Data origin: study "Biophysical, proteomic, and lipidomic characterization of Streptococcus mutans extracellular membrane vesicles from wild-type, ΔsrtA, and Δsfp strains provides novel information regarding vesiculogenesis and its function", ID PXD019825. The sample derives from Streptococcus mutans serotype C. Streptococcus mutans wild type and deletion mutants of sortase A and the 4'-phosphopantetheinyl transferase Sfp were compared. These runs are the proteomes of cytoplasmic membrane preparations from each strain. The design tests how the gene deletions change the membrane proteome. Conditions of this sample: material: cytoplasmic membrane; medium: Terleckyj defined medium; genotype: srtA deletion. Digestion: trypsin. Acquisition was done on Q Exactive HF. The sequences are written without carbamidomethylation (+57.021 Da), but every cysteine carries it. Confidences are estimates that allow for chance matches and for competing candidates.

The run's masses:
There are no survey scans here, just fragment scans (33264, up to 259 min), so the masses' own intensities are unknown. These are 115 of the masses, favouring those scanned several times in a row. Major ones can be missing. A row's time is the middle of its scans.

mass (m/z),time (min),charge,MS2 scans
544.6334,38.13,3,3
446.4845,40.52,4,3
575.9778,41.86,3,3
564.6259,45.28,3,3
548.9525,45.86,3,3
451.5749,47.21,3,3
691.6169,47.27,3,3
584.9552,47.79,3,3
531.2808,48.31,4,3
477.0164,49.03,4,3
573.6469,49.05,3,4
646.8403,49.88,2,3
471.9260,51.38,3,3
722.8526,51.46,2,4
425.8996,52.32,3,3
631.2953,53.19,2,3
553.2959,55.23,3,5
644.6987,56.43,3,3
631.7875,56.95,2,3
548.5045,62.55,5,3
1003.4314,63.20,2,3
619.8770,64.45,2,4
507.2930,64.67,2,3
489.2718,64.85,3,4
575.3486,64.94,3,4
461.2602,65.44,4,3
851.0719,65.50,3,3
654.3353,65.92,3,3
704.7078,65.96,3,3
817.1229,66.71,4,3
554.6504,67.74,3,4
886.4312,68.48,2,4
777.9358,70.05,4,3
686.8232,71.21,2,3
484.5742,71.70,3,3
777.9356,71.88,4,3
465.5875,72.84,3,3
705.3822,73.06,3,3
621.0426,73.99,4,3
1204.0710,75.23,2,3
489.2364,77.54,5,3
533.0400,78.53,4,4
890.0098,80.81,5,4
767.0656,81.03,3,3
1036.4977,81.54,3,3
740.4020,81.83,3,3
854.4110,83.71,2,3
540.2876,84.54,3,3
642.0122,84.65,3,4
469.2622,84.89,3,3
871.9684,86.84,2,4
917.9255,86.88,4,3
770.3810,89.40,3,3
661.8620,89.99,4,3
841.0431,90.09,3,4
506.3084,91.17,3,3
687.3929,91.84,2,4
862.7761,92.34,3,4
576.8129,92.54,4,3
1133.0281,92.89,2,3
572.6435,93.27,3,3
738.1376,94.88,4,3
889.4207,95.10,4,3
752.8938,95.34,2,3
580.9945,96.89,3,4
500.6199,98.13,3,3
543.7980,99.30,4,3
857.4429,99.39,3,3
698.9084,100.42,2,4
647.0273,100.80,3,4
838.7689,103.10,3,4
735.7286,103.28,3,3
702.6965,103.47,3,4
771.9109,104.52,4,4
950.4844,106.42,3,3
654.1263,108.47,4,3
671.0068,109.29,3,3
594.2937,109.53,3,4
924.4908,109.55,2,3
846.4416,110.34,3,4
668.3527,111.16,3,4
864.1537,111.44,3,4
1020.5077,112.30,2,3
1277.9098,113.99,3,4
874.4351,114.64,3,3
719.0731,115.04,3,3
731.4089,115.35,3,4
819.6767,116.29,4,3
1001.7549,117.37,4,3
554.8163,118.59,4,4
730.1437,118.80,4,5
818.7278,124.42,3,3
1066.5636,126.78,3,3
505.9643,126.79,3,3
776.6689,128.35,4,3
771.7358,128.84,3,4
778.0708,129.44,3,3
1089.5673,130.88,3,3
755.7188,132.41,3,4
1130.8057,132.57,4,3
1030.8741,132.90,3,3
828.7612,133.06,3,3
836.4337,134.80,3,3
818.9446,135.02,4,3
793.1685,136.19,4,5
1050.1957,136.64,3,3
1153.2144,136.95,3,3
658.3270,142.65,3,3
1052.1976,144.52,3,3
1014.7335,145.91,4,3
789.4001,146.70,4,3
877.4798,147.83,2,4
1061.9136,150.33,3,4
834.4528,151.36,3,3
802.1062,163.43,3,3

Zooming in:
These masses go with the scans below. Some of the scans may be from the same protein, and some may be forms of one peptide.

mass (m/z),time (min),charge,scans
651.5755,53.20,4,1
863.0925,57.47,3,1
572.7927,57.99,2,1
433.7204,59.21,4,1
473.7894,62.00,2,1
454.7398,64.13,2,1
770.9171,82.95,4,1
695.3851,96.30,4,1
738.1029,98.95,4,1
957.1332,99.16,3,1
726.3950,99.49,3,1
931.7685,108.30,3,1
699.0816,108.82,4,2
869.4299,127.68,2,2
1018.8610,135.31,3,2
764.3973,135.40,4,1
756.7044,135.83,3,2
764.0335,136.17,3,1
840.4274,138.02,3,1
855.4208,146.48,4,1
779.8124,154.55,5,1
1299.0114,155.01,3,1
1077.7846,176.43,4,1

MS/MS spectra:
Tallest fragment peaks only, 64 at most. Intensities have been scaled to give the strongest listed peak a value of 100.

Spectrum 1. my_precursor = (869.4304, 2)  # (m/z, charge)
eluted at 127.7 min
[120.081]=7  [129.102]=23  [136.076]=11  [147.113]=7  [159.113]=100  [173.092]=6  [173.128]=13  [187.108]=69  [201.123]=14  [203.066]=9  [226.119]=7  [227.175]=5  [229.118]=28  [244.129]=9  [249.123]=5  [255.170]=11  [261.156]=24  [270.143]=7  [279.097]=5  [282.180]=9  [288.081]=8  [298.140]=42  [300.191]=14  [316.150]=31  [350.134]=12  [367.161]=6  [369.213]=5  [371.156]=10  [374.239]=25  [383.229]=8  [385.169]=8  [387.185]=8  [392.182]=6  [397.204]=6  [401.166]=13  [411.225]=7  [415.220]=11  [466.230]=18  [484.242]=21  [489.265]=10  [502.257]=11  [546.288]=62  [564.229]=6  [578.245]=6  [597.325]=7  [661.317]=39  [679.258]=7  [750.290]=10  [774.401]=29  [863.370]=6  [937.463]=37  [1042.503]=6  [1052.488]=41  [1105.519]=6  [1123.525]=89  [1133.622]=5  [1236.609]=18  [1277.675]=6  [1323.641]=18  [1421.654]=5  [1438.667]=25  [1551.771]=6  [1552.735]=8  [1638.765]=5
Putative peptide: SVIDSIADYLDGDLNK
Estimated probability: 0.99
Protein: DNA-directed RNA polymerase subunit beta (rpoB, Q8DS46)
Peak annotations:
129.102  y1-H2O
136.076  Y immonium
147.113  y1
159.113  a2
173.128  int SI-CO
187.108  b2
201.123  int SI
203.066  int DS
229.118  int ID
244.129  y2-NH3
261.156  y2
279.097  int DY
282.180  b3-H2O
288.081  int DGD
298.140  int IDS-H2O
300.191  b3
316.150  int IDS
350.134  int ADY
374.239  y3
387.185  int DSIA
392.182  int DYL
397.204  b4-H2O
401.166  int LDGD
415.220  b4
484.242  b5-H2O
489.265  y4
546.288  y5
597.325  b6-H2O
661.317  y6
774.401  y7
937.463  y8
1052.488  y9
1105.519  y10-H2O
1123.525  y10
1236.609  y11
1323.641  y12
1421.654  y13-NH3
1438.667  y13

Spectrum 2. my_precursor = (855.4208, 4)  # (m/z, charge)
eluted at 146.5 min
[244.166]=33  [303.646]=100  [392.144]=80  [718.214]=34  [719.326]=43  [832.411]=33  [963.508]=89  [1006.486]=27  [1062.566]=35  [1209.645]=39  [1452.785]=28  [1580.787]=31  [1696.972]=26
Putative peptide: EVFEDVLPISNFTDTMELEFVGYELKEPK
Estimated probability: 0.60
Protein: DNA-directed RNA polymerase subunit beta (rpoB, Q8DS46), if the peptide is right
Peak annotations:
244.166  y2
392.144  int FED
719.326  b6
832.411  b7
963.508  y8
1006.486  y17-NH3^2
1062.566  y9
1209.645  y10

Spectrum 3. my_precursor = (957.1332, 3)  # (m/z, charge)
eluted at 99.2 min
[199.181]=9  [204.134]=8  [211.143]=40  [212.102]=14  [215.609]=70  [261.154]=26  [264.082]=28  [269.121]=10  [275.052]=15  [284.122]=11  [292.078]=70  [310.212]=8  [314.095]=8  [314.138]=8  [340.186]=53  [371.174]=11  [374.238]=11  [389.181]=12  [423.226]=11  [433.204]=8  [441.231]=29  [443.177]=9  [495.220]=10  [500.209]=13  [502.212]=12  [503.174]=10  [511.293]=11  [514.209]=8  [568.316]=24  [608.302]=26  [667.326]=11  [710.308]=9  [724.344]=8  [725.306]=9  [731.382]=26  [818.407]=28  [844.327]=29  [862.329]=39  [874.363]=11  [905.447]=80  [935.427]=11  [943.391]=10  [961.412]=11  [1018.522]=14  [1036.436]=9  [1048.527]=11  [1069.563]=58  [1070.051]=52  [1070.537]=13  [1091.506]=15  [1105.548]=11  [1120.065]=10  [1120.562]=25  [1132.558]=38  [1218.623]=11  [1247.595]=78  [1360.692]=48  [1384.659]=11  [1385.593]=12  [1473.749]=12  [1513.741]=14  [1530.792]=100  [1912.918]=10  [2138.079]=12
Putative peptide: MCPIETPEGPNIGLIN[Deamidated]NLSSYGHLNK
Estimated probability: 0.90
Not ruled out: MCPIETPEGPNIGLINN[Deamidated]LSSYGHLNK [0.10]
Protein: DNA-directed RNA polymerase subunit beta (rpoB, Q8DS46)
Peak annotations (top candidate):
211.143  int PI
212.102  int PN
261.154  y2
264.082  a2
269.121  int GPN
284.122  int PEG
292.078  b2
340.186  int PIE
371.174  int CPI
374.238  y3
441.231  int PIET
495.220  int PEGPN
502.212  b4
511.293  y4
568.316  y5
608.302  int PEGPNI
667.326  int PIETPE
731.382  y6
818.407  y7
905.447  y8
1018.522  y9
1069.563  y20^2
1120.065  y21^2
1120.562  y21^2+i
1132.558  y10
1247.595  y11
1360.692  y12
1473.749  y13
1513.741  y14-NH3
1530.792  y14
2138.079  y20

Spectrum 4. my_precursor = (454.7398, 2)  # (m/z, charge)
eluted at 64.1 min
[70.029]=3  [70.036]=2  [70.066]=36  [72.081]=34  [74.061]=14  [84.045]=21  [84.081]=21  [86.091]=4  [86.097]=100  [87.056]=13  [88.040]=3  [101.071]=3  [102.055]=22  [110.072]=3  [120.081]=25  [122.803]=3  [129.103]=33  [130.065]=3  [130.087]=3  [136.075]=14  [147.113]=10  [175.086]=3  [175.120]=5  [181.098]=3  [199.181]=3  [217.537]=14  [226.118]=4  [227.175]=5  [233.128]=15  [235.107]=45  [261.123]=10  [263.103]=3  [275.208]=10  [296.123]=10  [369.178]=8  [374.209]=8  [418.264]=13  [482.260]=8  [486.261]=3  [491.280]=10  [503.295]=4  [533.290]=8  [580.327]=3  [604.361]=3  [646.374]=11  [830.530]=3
Putative peptide: DFLDTGLK
Estimated probability: 0.95
Protein: DNA-directed RNA polymerase subunit beta (rpoB, Q8DS46)
Peak annotations:
74.061  T immonium
84.081  K-NH3 immonium
86.097  L/I immonium
88.040  a1
120.081  F immonium
129.103  y1-H2O
130.087  y1-NH3
147.113  y1
235.107  a2
263.103  b2
418.264  y4
533.290  y5
646.374  y6

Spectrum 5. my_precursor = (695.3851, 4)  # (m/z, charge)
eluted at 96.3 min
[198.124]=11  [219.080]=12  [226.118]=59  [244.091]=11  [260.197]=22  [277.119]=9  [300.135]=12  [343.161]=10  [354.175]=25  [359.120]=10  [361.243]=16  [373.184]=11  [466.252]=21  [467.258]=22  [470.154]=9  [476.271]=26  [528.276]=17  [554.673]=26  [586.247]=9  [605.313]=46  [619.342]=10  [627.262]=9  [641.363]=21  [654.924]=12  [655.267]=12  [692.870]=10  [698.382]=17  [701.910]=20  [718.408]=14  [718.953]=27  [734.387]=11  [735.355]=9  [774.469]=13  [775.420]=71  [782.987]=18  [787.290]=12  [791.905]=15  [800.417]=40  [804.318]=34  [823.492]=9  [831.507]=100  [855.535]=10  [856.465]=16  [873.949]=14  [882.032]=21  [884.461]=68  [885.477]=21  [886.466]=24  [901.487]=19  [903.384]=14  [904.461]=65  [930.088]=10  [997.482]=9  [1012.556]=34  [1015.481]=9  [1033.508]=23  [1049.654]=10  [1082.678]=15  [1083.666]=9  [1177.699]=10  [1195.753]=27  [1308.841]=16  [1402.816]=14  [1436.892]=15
Putative peptide: MSVQDNEVLTPQQIINIRPVTAAIK
Estimated probability: 0.99
Protein: DNA-directed RNA polymerase subunit beta (rpoB, Q8DS46)
Peak annotations:
219.080  b2
260.197  y2
300.135  b3-H2O
343.161  int VQD
354.175  int PQQ
359.120  int DNE
467.258  int PQQI
554.673  y15^3
654.924  y12^2
718.953  y13^2
774.469  y14-NH3^2
782.987  y14^2
787.290  b7-NH3
804.318  b7
831.507  y15^2
855.535  y8
882.032  y16^2
903.384  b8
1082.678  y10
1195.753  y11
1308.841  y12
1436.892  y13
Looks chimeric with: LREELGWKPQFTNFEEGLEDTIK [z=4] - y3 361.243, y4 476.271, b4 528.276, y5 605.313, b5 641.363, b6 698.382, y7 775.420, b7 884.461, y8 904.461, b8 1012.556, y9 1033.508

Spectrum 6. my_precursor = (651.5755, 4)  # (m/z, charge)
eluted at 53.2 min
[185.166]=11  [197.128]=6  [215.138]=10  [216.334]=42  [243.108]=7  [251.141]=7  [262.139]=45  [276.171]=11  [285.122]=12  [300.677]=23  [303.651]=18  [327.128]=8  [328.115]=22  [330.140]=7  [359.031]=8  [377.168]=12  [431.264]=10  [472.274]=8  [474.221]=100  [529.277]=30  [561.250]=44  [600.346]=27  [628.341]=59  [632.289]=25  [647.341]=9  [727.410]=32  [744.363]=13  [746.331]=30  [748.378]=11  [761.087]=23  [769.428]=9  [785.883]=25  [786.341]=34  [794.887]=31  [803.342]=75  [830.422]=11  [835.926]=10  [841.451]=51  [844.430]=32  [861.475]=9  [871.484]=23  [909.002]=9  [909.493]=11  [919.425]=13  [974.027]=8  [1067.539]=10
Putative peptide: FKVM[Oxidation]APNDPDRTVTVIGNASPDDK
Estimated probability: 0.99
Protein: DNA-directed RNA polymerase subunit beta (rpoB, Q8DS46)
Peak annotations:
243.108  int GNA
262.139  y2
276.171  b2
327.128  int PND
328.115  int DPD
330.140  int GNAS
377.168  y3
474.221  y4
561.250  y5
632.289  y6
744.363  b13^2
746.331  y7
785.883  b14-H2O^2
786.341  y8-NH3
794.887  b14^2
803.342  y8
835.926  b15-NH3^2
844.430  b15^2
919.425  b8

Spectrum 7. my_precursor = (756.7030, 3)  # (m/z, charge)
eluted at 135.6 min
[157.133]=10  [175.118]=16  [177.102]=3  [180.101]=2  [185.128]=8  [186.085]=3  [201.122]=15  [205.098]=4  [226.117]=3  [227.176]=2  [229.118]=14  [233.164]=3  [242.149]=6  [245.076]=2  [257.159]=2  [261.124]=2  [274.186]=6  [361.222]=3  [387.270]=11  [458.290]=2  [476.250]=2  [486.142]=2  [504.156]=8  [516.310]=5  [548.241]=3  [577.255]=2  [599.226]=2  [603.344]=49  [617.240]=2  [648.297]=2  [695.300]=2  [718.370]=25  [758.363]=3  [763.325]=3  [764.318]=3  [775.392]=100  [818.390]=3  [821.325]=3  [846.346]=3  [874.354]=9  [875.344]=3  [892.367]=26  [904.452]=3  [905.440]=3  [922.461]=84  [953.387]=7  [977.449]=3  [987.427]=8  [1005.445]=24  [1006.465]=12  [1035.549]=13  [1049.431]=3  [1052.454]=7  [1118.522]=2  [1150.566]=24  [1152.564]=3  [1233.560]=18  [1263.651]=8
Putative peptide: ALGFSGDDEIIDIFGDSELVR
Estimated probability: 0.99
Protein: DNA-directed RNA polymerase subunit beta (rpoB, Q8DS46)
Peak annotations:
157.133  a2
175.118  y1
177.102  int GF-CO
185.128  b2
201.122  int ID-CO
205.098  int GF
227.176  int II
229.118  int ID
242.149  b3
245.076  int DE
257.159  y2-NH3
274.186  y2
387.270  y3
476.250  b5
516.310  y4
603.344  y5
648.297  b7
718.370  y6
758.363  y7-NH3
763.325  b8
775.392  y7
874.354  b9-H2O
892.367  b9
904.452  y8-H2O
905.440  y8-NH3
922.461  y8
977.449  a10
987.427  b10-H2O
1005.445  b10
1035.549  y9
1118.522  b11
1150.566  y10
1233.560  b12
1263.651  y11

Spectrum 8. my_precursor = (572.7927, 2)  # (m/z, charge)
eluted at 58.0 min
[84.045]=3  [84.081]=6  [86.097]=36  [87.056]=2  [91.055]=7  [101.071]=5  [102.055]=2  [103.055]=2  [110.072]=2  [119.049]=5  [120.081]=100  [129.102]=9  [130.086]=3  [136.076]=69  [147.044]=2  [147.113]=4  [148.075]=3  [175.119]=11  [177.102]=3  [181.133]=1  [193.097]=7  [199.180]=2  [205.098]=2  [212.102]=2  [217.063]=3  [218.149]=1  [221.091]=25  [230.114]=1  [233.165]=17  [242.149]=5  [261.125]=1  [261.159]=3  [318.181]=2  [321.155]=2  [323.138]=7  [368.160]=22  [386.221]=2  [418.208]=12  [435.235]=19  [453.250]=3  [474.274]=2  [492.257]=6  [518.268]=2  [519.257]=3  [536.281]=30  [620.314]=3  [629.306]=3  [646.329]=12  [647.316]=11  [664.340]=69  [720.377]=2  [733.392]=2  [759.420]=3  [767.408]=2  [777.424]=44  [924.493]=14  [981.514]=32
Putative peptide: YGFIQTPYR
Estimated probability: 0.99
Protein: DNA-directed RNA polymerase subunit beta (rpoB, Q8DS46)
Peak annotations:
84.045  Q-NH3 immonium
86.097  L/I immonium
101.071  Q immonium
120.081  F immonium
136.076  Y immonium
175.119  y1
177.102  int GF-CO
193.097  a2
205.098  int GF
212.102  int QT-H2O
221.091  b2
230.114  int QT
233.165  int FI-CO
242.149  int IQ
261.125  int PY
261.159  int FI
318.181  int GFI
321.155  y2-NH3
368.160  b3
418.208  y3-NH3
435.235  y3
518.268  y4-H2O
519.257  y4-NH3
536.281  y4
646.329  y5-H2O
647.316  y5-NH3
664.340  y5
759.420  y6-H2O
777.424  y6
924.493  y7
981.514  y8

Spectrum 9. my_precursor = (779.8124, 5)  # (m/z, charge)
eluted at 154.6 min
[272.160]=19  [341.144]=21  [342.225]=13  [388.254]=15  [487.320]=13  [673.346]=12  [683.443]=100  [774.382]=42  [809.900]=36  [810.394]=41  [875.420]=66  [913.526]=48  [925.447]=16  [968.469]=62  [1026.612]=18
Putative peptide: SVIDSIADYLDGDLNKIVYTPNEYAVLTEPVVLQK
Estimated probability: 0.60
Protein: DNA-directed RNA polymerase subunit beta (rpoB, Q8DS46), if the peptide is right
Peak annotations:
272.160  int SIA
341.144  int PNE
342.225  y6^2
388.254  y3
487.320  y4
683.443  y6
913.526  y8
1026.612  y9

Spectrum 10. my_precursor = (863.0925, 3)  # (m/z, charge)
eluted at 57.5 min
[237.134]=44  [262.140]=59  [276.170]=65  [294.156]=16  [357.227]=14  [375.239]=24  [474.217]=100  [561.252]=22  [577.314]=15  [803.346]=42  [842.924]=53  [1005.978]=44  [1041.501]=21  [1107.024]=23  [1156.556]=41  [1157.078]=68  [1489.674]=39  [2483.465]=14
Compared with scan 6, this peptide measures about 16.02 Da lighter. Shared peaks include that scan's b2, y2, y4, y5 and y8.
Putative peptide: FKVMAPNDPDRTVTVIGNASPDDK
Estimated probability: 0.90
Protein: DNA-directed RNA polymerase subunit beta (rpoB, Q8DS46)
Peak annotations:
262.140  y2
276.170  b2
357.227  b3-H2O
375.239  b3
474.217  y4
561.252  y5
577.314  b5
803.346  y8
842.924  y16^2
1005.978  y19^2
1041.501  y20^2
1107.024  y21^2
1156.556  y22^2

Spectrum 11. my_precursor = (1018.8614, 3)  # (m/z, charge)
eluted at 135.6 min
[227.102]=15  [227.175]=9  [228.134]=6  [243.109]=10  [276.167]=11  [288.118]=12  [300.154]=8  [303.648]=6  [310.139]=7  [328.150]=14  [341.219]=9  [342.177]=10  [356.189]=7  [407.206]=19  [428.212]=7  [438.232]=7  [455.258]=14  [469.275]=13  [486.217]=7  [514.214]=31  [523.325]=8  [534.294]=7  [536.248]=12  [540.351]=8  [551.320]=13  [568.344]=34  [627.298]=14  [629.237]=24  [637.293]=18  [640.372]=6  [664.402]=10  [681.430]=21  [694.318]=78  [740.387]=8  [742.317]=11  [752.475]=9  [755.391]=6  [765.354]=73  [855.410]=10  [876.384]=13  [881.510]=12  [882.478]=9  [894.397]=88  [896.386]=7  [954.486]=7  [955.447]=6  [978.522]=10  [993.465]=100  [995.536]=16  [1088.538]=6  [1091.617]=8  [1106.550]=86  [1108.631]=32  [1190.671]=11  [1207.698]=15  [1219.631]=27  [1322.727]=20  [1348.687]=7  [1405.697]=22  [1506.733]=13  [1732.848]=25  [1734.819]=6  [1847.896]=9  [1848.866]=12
Putative peptide: LLNQVIAENLVDPETGEILVEAGTEMTR
Estimated probability: 0.99
Protein: DNA-directed RNA polymerase subunit beta (rpoB, Q8DS46)
Peak annotations:
227.102  int PE
227.175  b2
228.134  int LN
243.109  int NQ
276.167  y2
288.118  int ETG
300.154  int GEI
310.139  int PET-H2O
328.150  int PET
341.219  b3
342.177  int NQV
407.206  y3
428.212  int IAEN
455.258  int LNQV
469.275  b4
514.214  int PETGE
536.248  y4
540.351  a5
551.320  b5-NH3
568.344  b5
627.298  int PETGEI
637.293  y5
664.402  b6-NH3
681.430  b6
694.318  y6
752.475  b7
765.354  y7
876.384  y8-H2O
881.510  b8
894.397  y8
978.522  b9-NH3
993.465  y9
995.536  b9
1088.538  y10-H2O
1091.617  b10-NH3
1106.550  y10
1108.631  b10
1190.671  b11-NH3
1207.698  b11
1219.631  y11
1322.727  b12
1348.687  y12
1405.697  y13
1506.733  y14
1732.848  y16

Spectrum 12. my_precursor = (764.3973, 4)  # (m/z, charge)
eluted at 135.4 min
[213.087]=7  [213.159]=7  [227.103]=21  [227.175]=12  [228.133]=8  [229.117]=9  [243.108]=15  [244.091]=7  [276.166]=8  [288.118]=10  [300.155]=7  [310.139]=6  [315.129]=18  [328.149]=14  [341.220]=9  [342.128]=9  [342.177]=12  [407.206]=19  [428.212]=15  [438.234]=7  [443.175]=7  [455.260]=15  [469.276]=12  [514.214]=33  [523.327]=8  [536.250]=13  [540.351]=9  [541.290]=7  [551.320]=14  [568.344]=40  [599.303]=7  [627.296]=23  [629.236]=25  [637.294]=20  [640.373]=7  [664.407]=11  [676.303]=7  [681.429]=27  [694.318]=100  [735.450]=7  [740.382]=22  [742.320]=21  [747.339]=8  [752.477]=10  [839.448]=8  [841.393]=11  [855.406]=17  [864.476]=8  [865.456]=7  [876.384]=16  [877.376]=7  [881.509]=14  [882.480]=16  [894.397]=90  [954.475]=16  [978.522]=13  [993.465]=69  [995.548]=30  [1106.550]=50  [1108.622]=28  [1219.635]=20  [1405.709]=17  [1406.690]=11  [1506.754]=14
The same neutral mass as scan 11, in a different charge state and at about the same time. The peaks in common include scan 11's y5, y6, y8, y9, y10, y11, y13 and y14.
Putative peptide: LLNQVIAENLVDPETGEILVEAGTEMTR
Estimated probability: 0.99
Protein: DNA-directed RNA polymerase subunit beta (rpoB, Q8DS46)
Peak annotations:
213.087  int DP
213.159  int VI
227.103  int PE
227.175  b2
228.133  int LN
229.117  int VE
243.108  int NQ
244.091  int EN
276.166  y2
288.118  int ETG
300.155  int GEI
310.139  int PET-H2O
315.129  int AEN
328.149  int PET
341.220  b3
342.128  int DPE
342.177  int NQV
407.206  y3
428.212  int IAEN
443.175  int DPET
455.260  int LNQV
469.276  b4
514.214  int PETGE
536.250  y4
540.351  a5
551.320  b5-NH3
568.344  b5
627.296  int PETGEI
637.294  y5
664.407  b6-NH3
676.303  y6-H2O
681.429  b6
694.318  y6
747.339  y7-H2O
864.476  b8-NH3
876.384  y8-H2O
877.376  y8-NH3
881.509  b8
894.397  y8
978.522  b9-NH3
993.465  y9
995.548  b9
1106.550  y10
1219.635  y11
1405.709  y13
1506.754  y14

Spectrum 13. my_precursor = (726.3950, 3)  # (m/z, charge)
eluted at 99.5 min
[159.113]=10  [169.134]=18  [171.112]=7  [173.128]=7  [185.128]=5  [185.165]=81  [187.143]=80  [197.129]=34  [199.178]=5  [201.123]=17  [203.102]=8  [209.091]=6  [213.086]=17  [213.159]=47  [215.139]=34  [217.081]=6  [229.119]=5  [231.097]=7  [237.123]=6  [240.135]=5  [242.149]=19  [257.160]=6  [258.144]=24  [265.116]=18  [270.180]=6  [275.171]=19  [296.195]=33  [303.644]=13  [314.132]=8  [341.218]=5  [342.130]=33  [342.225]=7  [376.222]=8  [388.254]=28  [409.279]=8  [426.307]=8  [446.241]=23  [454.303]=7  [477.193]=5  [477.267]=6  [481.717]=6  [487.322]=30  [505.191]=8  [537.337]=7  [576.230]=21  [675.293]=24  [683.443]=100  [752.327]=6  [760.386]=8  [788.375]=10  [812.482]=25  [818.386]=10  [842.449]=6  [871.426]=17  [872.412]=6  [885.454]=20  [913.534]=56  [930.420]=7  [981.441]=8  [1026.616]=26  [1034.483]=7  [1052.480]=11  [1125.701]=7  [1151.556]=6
Putative peptide: IVYTPN[Deamidated]EYAVLTEPVVLQK
Estimated probability: 0.95
Protein: DNA-directed RNA polymerase subunit beta (rpoB, Q8DS46)
Peak annotations:
169.134  int PV-CO
171.112  int AV
185.165  a2
187.143  int LT-CO
197.129  int PV
203.102  int TE-CO
213.086  int PN[Deamidated]
213.159  b2
215.139  int LT
231.097  int TE
237.123  int YT-CO
242.149  int LQ
257.160  y2-H2O
258.144  y2-NH3
265.116  int YT
275.171  y2
296.195  int PVV
314.132  int TPN[Deamidated]
341.218  int VLQ
342.130  int PN[Deamidated]E
342.225  y6^2
376.222  b3
388.254  y3
409.279  int PVVL
477.193  int YTPN[Deamidated]
477.267  b4
487.322  y4
505.191  int PN[Deamidated]EY
537.337  int PVVLQ
576.230  int PN[Deamidated]EYA
675.293  int PN[Deamidated]EYAV
683.443  y6
812.482  y7
818.386  b7
842.449  y15-NH3^2
913.534  y8
1026.616  y9
1034.483  b9-H2O
1151.556  b10

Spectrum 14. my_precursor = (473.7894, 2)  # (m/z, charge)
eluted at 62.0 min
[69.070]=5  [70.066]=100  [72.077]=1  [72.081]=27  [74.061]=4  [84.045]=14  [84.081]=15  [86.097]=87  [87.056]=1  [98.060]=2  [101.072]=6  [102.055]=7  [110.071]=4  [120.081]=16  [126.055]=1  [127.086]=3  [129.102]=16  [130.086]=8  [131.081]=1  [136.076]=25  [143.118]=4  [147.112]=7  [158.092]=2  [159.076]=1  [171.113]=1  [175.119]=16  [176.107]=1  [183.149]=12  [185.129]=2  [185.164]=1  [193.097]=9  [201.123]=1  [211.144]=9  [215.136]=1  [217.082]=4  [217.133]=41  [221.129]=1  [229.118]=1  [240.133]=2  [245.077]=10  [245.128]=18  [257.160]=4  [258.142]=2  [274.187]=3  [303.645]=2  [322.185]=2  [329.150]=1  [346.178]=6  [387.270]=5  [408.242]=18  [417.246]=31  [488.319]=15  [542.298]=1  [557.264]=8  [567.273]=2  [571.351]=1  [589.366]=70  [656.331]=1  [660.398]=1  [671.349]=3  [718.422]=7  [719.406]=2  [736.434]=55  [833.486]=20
Putative peptide: IPFTTLVR
Estimated probability: 0.99
Protein: DNA-directed RNA polymerase subunit beta (rpoB, Q8DS46)
Peak annotations:
70.066  P immonium
72.081  V immonium
74.061  T immonium
86.097  L/I immonium
120.081  F immonium
158.092  y1-NH3
175.119  y1
183.149  a2
211.144  b2
217.133  int PF-CO
245.128  int PF
257.160  y2-NH3
274.187  y2
346.178  int PFT
387.270  y3
408.242  y7-H2O^2
417.246  y7^2
488.319  y4
542.298  b5-H2O
571.351  y5-H2O
589.366  y5
718.422  y6-H2O
719.406  y6-NH3
736.434  y6
833.486  y7

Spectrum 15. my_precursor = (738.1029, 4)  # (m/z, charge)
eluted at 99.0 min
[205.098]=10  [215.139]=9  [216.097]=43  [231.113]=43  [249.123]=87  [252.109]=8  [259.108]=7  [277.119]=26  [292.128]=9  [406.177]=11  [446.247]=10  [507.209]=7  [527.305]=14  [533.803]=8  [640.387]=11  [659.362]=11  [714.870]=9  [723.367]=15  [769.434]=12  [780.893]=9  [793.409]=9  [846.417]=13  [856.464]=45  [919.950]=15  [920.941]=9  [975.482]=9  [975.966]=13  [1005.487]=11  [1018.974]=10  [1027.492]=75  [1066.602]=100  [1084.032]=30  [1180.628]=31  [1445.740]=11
Putative peptide: EFFGSSQLSQFMDQHNPLSELSHKR
Estimated probability: 0.99
Protein: DNA-directed RNA polymerase subunit beta (rpoB, Q8DS46)
Peak annotations:
205.098  int FG
216.097  int SQ
249.123  a2
252.109  int HN
259.108  b2-H2O
277.119  b2
292.128  int FGS
406.177  b3-H2O
527.305  y4
533.803  y9^2
640.387  y5
659.362  y11^2
714.870  y12-NH3^2
769.434  y6
780.893  y13^2
846.417  y14^2
856.464  y7
919.950  y15^2
975.482  y16-NH3^2
1018.974  y17-NH3^2
1027.492  y17^2
1066.602  y9
1084.032  y18^2
1180.628  y10
1445.740  y12

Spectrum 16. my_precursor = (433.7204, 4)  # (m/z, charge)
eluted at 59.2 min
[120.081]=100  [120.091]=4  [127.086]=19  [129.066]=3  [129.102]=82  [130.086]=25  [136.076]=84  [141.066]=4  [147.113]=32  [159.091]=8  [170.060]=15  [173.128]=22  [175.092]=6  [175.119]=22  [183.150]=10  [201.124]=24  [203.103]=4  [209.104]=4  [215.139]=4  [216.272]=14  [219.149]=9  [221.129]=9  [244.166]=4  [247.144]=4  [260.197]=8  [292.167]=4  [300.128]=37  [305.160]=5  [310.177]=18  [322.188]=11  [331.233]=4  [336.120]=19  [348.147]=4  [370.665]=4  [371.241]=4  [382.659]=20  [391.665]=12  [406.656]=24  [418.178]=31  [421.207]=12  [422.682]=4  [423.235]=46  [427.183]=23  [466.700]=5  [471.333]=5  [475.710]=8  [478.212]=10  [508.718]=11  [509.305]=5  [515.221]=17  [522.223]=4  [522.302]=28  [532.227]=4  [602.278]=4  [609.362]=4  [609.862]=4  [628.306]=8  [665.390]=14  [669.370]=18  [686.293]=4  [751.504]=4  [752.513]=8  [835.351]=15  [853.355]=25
Putative peptide: AHDAHYSAPIFVTFR
Estimated probability: 0.99
Protein: DNA-directed RNA polymerase subunit beta (rpoB, Q8DS46)
Peak annotations:
120.081  F immonium
136.076  Y immonium
173.128  int VT-CO
175.119  y1
201.124  int VT
209.104  b2
219.149  int FV-CO
247.144  int FV
305.160  y2-NH3
322.188  y2
348.147  b6^2
382.659  b7-H2O^2
391.665  b7^2
418.178  b8-H2O^2
423.235  y3
427.183  b8^2
466.700  b9-H2O^2
475.710  b9^2
522.302  y4
532.227  b5
669.370  y5
835.351  b8-H2O
853.355  b8

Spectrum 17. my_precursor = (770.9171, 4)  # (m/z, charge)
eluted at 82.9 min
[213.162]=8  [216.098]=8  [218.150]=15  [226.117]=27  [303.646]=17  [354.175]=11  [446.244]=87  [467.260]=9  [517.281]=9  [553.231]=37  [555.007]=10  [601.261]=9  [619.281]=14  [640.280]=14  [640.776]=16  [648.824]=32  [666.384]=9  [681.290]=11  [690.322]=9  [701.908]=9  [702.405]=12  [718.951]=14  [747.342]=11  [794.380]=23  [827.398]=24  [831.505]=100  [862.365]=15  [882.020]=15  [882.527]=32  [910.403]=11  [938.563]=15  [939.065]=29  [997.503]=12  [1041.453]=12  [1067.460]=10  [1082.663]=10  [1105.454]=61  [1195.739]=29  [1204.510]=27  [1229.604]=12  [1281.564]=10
Putative peptide: ERM[Oxidation]SVQDNEVLTPQQIINIRPVTAAIK at M+1
Estimated probability: 0.90
Protein: DNA-directed RNA polymerase subunit beta (rpoB, Q8DS46)
Peak annotations:
226.117  int PQ
354.175  int PQQ
467.260  int PQQI
553.231  b9^2
601.261  b5-H2O
619.281  b5
718.951  y13^2
747.342  b6
831.505  y15^2
862.365  b7
882.020  y16^2
882.527  y16^2+i
938.563  y17^2
939.065  y17^2+i
1041.453  b9-CH4SO
1082.663  y10
1105.454  b9
1195.739  y11
1204.510  b10

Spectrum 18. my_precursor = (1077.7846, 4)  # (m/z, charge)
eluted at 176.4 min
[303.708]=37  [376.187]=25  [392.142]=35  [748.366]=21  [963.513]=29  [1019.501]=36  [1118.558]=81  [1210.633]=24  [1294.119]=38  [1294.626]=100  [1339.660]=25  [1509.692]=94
Putative peptide: DFLDTGLKEVFEDVLPISNFTDTMELEFVGYELKEPK
Estimated probability: 0.60
Protein: DNA-directed RNA polymerase subunit beta (rpoB, Q8DS46), if the peptide is right
Peak annotations:
376.187  b3
392.142  int FED
963.513  y8
1019.501  b9
1118.558  b10
1294.119  y22^2
1294.626  y22^2+i
1509.692  b13

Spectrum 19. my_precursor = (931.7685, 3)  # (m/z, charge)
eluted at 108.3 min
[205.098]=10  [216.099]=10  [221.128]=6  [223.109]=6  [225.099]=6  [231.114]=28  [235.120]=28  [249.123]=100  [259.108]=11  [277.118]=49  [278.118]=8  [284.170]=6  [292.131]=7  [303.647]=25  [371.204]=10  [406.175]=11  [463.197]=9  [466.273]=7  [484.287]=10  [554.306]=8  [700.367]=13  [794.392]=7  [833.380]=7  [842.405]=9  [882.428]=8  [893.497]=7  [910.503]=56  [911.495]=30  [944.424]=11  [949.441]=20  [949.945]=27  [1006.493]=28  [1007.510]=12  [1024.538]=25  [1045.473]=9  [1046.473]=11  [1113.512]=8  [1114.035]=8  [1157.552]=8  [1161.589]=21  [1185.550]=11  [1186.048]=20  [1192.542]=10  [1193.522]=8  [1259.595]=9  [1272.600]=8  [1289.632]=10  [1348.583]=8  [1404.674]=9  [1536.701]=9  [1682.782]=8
Compared with scan 15, the neutral mass is about 156.10 Da lighter. Shared peaks include scan 15's b2. Shifted by that mass: scan 15's y4 to 371.204 (y3 here), y5 to 484.287 (y4 here), y7 to 700.367 (y6 here), y9 to 910.503 (y8 here), y10 to 1024.538 (y9 here).
Putative peptide: EFFGSSQLSQFMDQHNPLSELSHK
Estimated probability: 0.99
Protein: DNA-directed RNA polymerase subunit beta (rpoB, Q8DS46)
Peak annotations:
205.098  int FG
216.099  int SQ
225.099  int SH
249.123  a2
259.108  b2-H2O
277.118  b2
284.170  y2
371.204  y3
406.175  b3-H2O
463.197  b4-H2O
466.273  y4-H2O
484.287  y4
700.367  y6
833.380  y14-NH3^2
910.503  y8
949.441  y16^2
949.945  y16^2+i
1007.510  y9-NH3
1024.538  y9
1113.512  y19^2
1161.589  y10
1185.550  y21^2
1186.048  y21^2+i
1289.632  y11
1404.674  y12
1682.782  y14

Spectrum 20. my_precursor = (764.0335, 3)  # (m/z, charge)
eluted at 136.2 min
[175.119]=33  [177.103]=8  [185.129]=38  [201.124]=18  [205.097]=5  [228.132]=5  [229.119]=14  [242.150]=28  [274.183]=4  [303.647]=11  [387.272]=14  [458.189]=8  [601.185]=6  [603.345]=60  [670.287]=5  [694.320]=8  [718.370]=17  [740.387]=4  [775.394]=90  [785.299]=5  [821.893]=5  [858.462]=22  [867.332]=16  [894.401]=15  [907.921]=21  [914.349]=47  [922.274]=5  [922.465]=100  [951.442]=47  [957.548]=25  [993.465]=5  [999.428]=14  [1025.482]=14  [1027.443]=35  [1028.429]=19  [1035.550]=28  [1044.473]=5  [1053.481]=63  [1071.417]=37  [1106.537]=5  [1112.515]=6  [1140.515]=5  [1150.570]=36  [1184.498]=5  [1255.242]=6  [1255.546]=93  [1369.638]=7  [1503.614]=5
Relative to scan 7, this peptide measures about 21.99 Da heavier. Shared peaks include that scan's y2, y3, y5, y6, y7, y8, y9 and y10. Shifted by that mass: that scan's b8 to 785.299, b9 to 914.349, b10 to 1027.443, b11 to 1140.515, b12 to 1255.546.
Putative peptide: ALGFSGDDEIIDIFGDSELVR with a sodium ion in place of a proton (+21.982 Da) (unlocalised)
Estimated probability: 0.90
Protein: DNA-directed RNA polymerase subunit beta (rpoB, Q8DS46)
Peak annotations:
175.119  y1
177.103  int GF-CO
185.129  b2
201.124  int ID-CO
205.097  int GF
229.119  int ID
242.150  b3
274.183  y2
387.272  y3
603.345  y5
718.370  y6
775.394  y7
785.299  b8
821.893  y14^2
907.921  y16^2
914.349  b9
922.465  y8
951.442  y17^2
1027.443  b10
1035.550  y9
1044.473  y19-H2O^2
1053.481  y19^2
1112.515  a11
1140.515  b11
1150.570  y10
1255.546  b12

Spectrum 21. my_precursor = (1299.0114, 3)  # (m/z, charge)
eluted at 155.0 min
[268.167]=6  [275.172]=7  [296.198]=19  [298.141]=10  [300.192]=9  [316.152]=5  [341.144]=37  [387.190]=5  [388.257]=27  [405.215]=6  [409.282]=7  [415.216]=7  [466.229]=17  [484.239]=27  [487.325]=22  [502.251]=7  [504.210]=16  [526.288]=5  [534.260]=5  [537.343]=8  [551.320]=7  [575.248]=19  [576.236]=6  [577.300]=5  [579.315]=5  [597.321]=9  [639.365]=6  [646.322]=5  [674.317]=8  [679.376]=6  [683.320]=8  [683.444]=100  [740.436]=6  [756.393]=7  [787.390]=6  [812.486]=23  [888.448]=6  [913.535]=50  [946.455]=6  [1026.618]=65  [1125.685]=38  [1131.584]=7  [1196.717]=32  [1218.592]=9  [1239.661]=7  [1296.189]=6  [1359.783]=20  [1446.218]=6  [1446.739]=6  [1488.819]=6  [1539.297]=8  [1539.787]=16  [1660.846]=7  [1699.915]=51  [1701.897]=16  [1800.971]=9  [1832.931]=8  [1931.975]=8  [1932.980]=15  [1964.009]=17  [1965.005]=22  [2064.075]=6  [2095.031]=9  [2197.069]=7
Against scan 13, the neutral mass is about 1717.85 Da heavier. Shared peaks include that scan's y2, y3, y4, y6, y7, y8 and y9.
Putative peptide: SVIDSIADYLDGDLNKIVYTPNEYAVLTEPVVLQK
Estimated probability: 0.99
Protein: DNA-directed RNA polymerase subunit beta (rpoB, Q8DS46)
Peak annotations:
275.172  y2
296.198  int PVV
298.141  int IDS-H2O
300.192  b3
316.152  int IDS
341.144  int PNE
387.190  int DSIA
388.257  y3
409.282  int PVVL
415.216  b4
484.239  b5-H2O
487.325  y4
502.251  b5
504.210  int PNEY
537.343  int PVVLQ
575.248  int PNEYA
597.321  b6-H2O
674.317  int PNEYAV
683.444  y6
812.486  y7
913.535  y8
946.455  b9-H2O
1026.618  y9
1125.685  y10
1196.717  y11
1359.783  y12
1488.819  y13
1539.297  y27-NH3^2
1539.787  y27-NH3^2+i
1699.915  y15
1800.971  y16
1832.931  b17
1931.975  b18
1932.980  b18+i
1964.009  y17
1965.005  y17+i
2095.031  b19

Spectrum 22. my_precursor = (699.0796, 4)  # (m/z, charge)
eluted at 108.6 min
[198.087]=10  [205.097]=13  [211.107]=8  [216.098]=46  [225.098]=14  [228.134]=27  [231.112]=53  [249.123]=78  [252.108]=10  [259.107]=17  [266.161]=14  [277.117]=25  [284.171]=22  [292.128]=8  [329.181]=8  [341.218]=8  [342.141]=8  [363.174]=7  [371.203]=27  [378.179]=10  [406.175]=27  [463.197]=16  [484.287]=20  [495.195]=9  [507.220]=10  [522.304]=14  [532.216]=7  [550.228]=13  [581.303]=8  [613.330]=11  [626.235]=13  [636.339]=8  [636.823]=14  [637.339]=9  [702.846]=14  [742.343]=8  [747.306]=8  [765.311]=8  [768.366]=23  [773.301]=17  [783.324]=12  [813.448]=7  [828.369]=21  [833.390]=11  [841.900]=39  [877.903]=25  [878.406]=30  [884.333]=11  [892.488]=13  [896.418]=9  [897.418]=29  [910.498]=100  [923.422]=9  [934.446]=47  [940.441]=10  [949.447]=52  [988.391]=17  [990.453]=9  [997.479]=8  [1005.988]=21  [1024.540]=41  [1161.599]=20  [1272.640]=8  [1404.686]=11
Same neutral mass as scan 19, in a different charge state and at about the same time. Recurring here: that scan's y2, y3, y4, y8, y9, y10, y12 and y16^2.
Putative peptide: EFFGSSQLSQFMDQHNPLSELSHK
Estimated probability: 0.99
Protein: DNA-directed RNA polymerase subunit beta (rpoB, Q8DS46)
Peak annotations:
198.087  int SQ-H2O
205.097  int FG
216.098  int SQ
225.098  int SH
249.123  a2
252.108  int HN
259.107  b2-H2O
266.161  y2-H2O
277.117  b2
284.171  y2
292.128  int FGS
329.181  int SQL
371.203  y3
406.175  b3-H2O
463.197  b4-H2O
484.287  y4
495.195  int DQHN
550.228  b5-H2O
581.303  y10^2
613.330  y5
636.823  y11-NH3^2
702.846  y12^2
768.366  y13^2
783.324  b7
813.448  y7
833.390  y14-NH3^2
841.900  y14^2
878.406  b8-H2O
892.488  y8-H2O
896.418  b8
897.418  y15-NH3^2
910.498  y8
940.441  y16-H2O^2
949.447  y16^2
997.479  y17-NH3^2
1005.988  y17^2
1024.540  y9
1161.599  y10
1272.640  y11-NH3
1404.686  y12

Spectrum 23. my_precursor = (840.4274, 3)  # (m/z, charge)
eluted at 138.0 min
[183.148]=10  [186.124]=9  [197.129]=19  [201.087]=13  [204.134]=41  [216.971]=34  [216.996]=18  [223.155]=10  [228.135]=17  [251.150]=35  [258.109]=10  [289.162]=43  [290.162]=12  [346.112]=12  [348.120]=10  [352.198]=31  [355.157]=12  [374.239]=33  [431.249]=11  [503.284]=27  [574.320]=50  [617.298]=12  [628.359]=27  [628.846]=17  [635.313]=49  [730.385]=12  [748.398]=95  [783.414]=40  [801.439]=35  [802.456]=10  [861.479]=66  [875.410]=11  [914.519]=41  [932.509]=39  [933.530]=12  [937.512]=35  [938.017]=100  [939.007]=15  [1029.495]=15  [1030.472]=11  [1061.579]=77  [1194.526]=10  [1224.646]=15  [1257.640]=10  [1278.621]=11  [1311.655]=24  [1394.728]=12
Putative peptide: HLTPADILAEM[Oxidation]SYFLNLAEGLGK
Estimated probability: 0.90
Protein: DNA-directed RNA polymerase subunit beta (rpoB, Q8DS46)
Peak annotations:
186.124  y2-H2O
201.087  int AE
204.134  y2
223.155  a2
228.135  int LN
251.150  b2
258.109  int AEG
348.120  int AEM[Oxidation]
352.198  b3
374.239  y4
431.249  b8^2
503.284  y5
574.320  y6
617.298  b6-H2O
635.313  b6
730.385  b7-H2O
748.398  b7
801.439  y8
861.479  b8
914.519  y9
932.509  b9
1061.579  b10
1224.646  y11
1394.728  y13-CH4SO

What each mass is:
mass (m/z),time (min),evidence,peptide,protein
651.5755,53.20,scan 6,FKVM[Oxidation]APNDPDRTVTVIGNASPDDK,rpoB
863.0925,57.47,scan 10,FKVMAPNDPDRTVTVIGNASPDDK,rpoB
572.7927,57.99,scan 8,YGFIQTPYR,rpoB
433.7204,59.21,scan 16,AHDAHYSAPIFVTFR,rpoB
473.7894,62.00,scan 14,IPFTTLVR,rpoB
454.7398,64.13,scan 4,DFLDTGLK,rpoB
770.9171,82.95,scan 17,ERM[Oxidation]SVQDNEVLTPQQIINIRPVTAAIK at M+1,rpoB
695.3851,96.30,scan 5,MSVQDNEVLTPQQIINIRPVTAAIK,rpoB
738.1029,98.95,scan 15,EFFGSSQLSQFMDQHNPLSELSHKR,rpoB
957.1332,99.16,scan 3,MCPIETPEGPNIGLIN[Deamidated]NLSSYGHLNK (site uncertain),rpoB
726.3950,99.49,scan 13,IVYTPN[Deamidated]EYAVLTEPVVLQK,rpoB
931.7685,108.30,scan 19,EFFGSSQLSQFMDQHNPLSELSHK,rpoB
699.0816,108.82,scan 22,EFFGSSQLSQFMDQHNPLSELSHK,rpoB
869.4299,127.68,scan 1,SVIDSIADYLDGDLNK,rpoB
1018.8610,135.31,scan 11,LLNQVIAENLVDPETGEILVEAGTEMTR,rpoB
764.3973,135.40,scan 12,LLNQVIAENLVDPETGEILVEAGTEMTR,rpoB
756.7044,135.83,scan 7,ALGFSGDDEIIDIFGDSELVR,rpoB
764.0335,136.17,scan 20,"ALGFSGDDEIIDIFGDSELVR and a sodium ion in place of a proton (+21.982 Da), position not fixed by the fragments",rpoB
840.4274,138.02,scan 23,HLTPADILAEM[Oxidation]SYFLNLAEGLGK,rpoB
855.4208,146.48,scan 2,EVFEDVLPISNFTDTMELEFVGYELKEPK (uncertain),"rpoB, if the peptide is right"
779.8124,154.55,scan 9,SVIDSIADYLDGDLNKIVYTPNEYAVLTEPVVLQK (uncertain),"rpoB, if the peptide is right"
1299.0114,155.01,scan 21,SVIDSIADYLDGDLNKIVYTPNEYAVLTEPVVLQK,rpoB
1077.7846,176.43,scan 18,DFLDTGLKEVFEDVLPISNFTDTMELEFVGYELKEPK (uncertain),"rpoB, if the peptide is right"

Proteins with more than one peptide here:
- Scans 1, 3, 4, 5, 6, 7, 8, 10, 11, 12, 13, 14, 15, 16, 17, 19, 20, 21, 22 and 23: 16 peptides of DNA-directed RNA polymerase subunit beta (rpoB, Q8DS46). These scans cover residues 39-46, 83-97, 190-218, 290-376, 379-401, 437-488 and 518-552 of its 1187 residues. Scans 2, 9 and 18 may belong here too.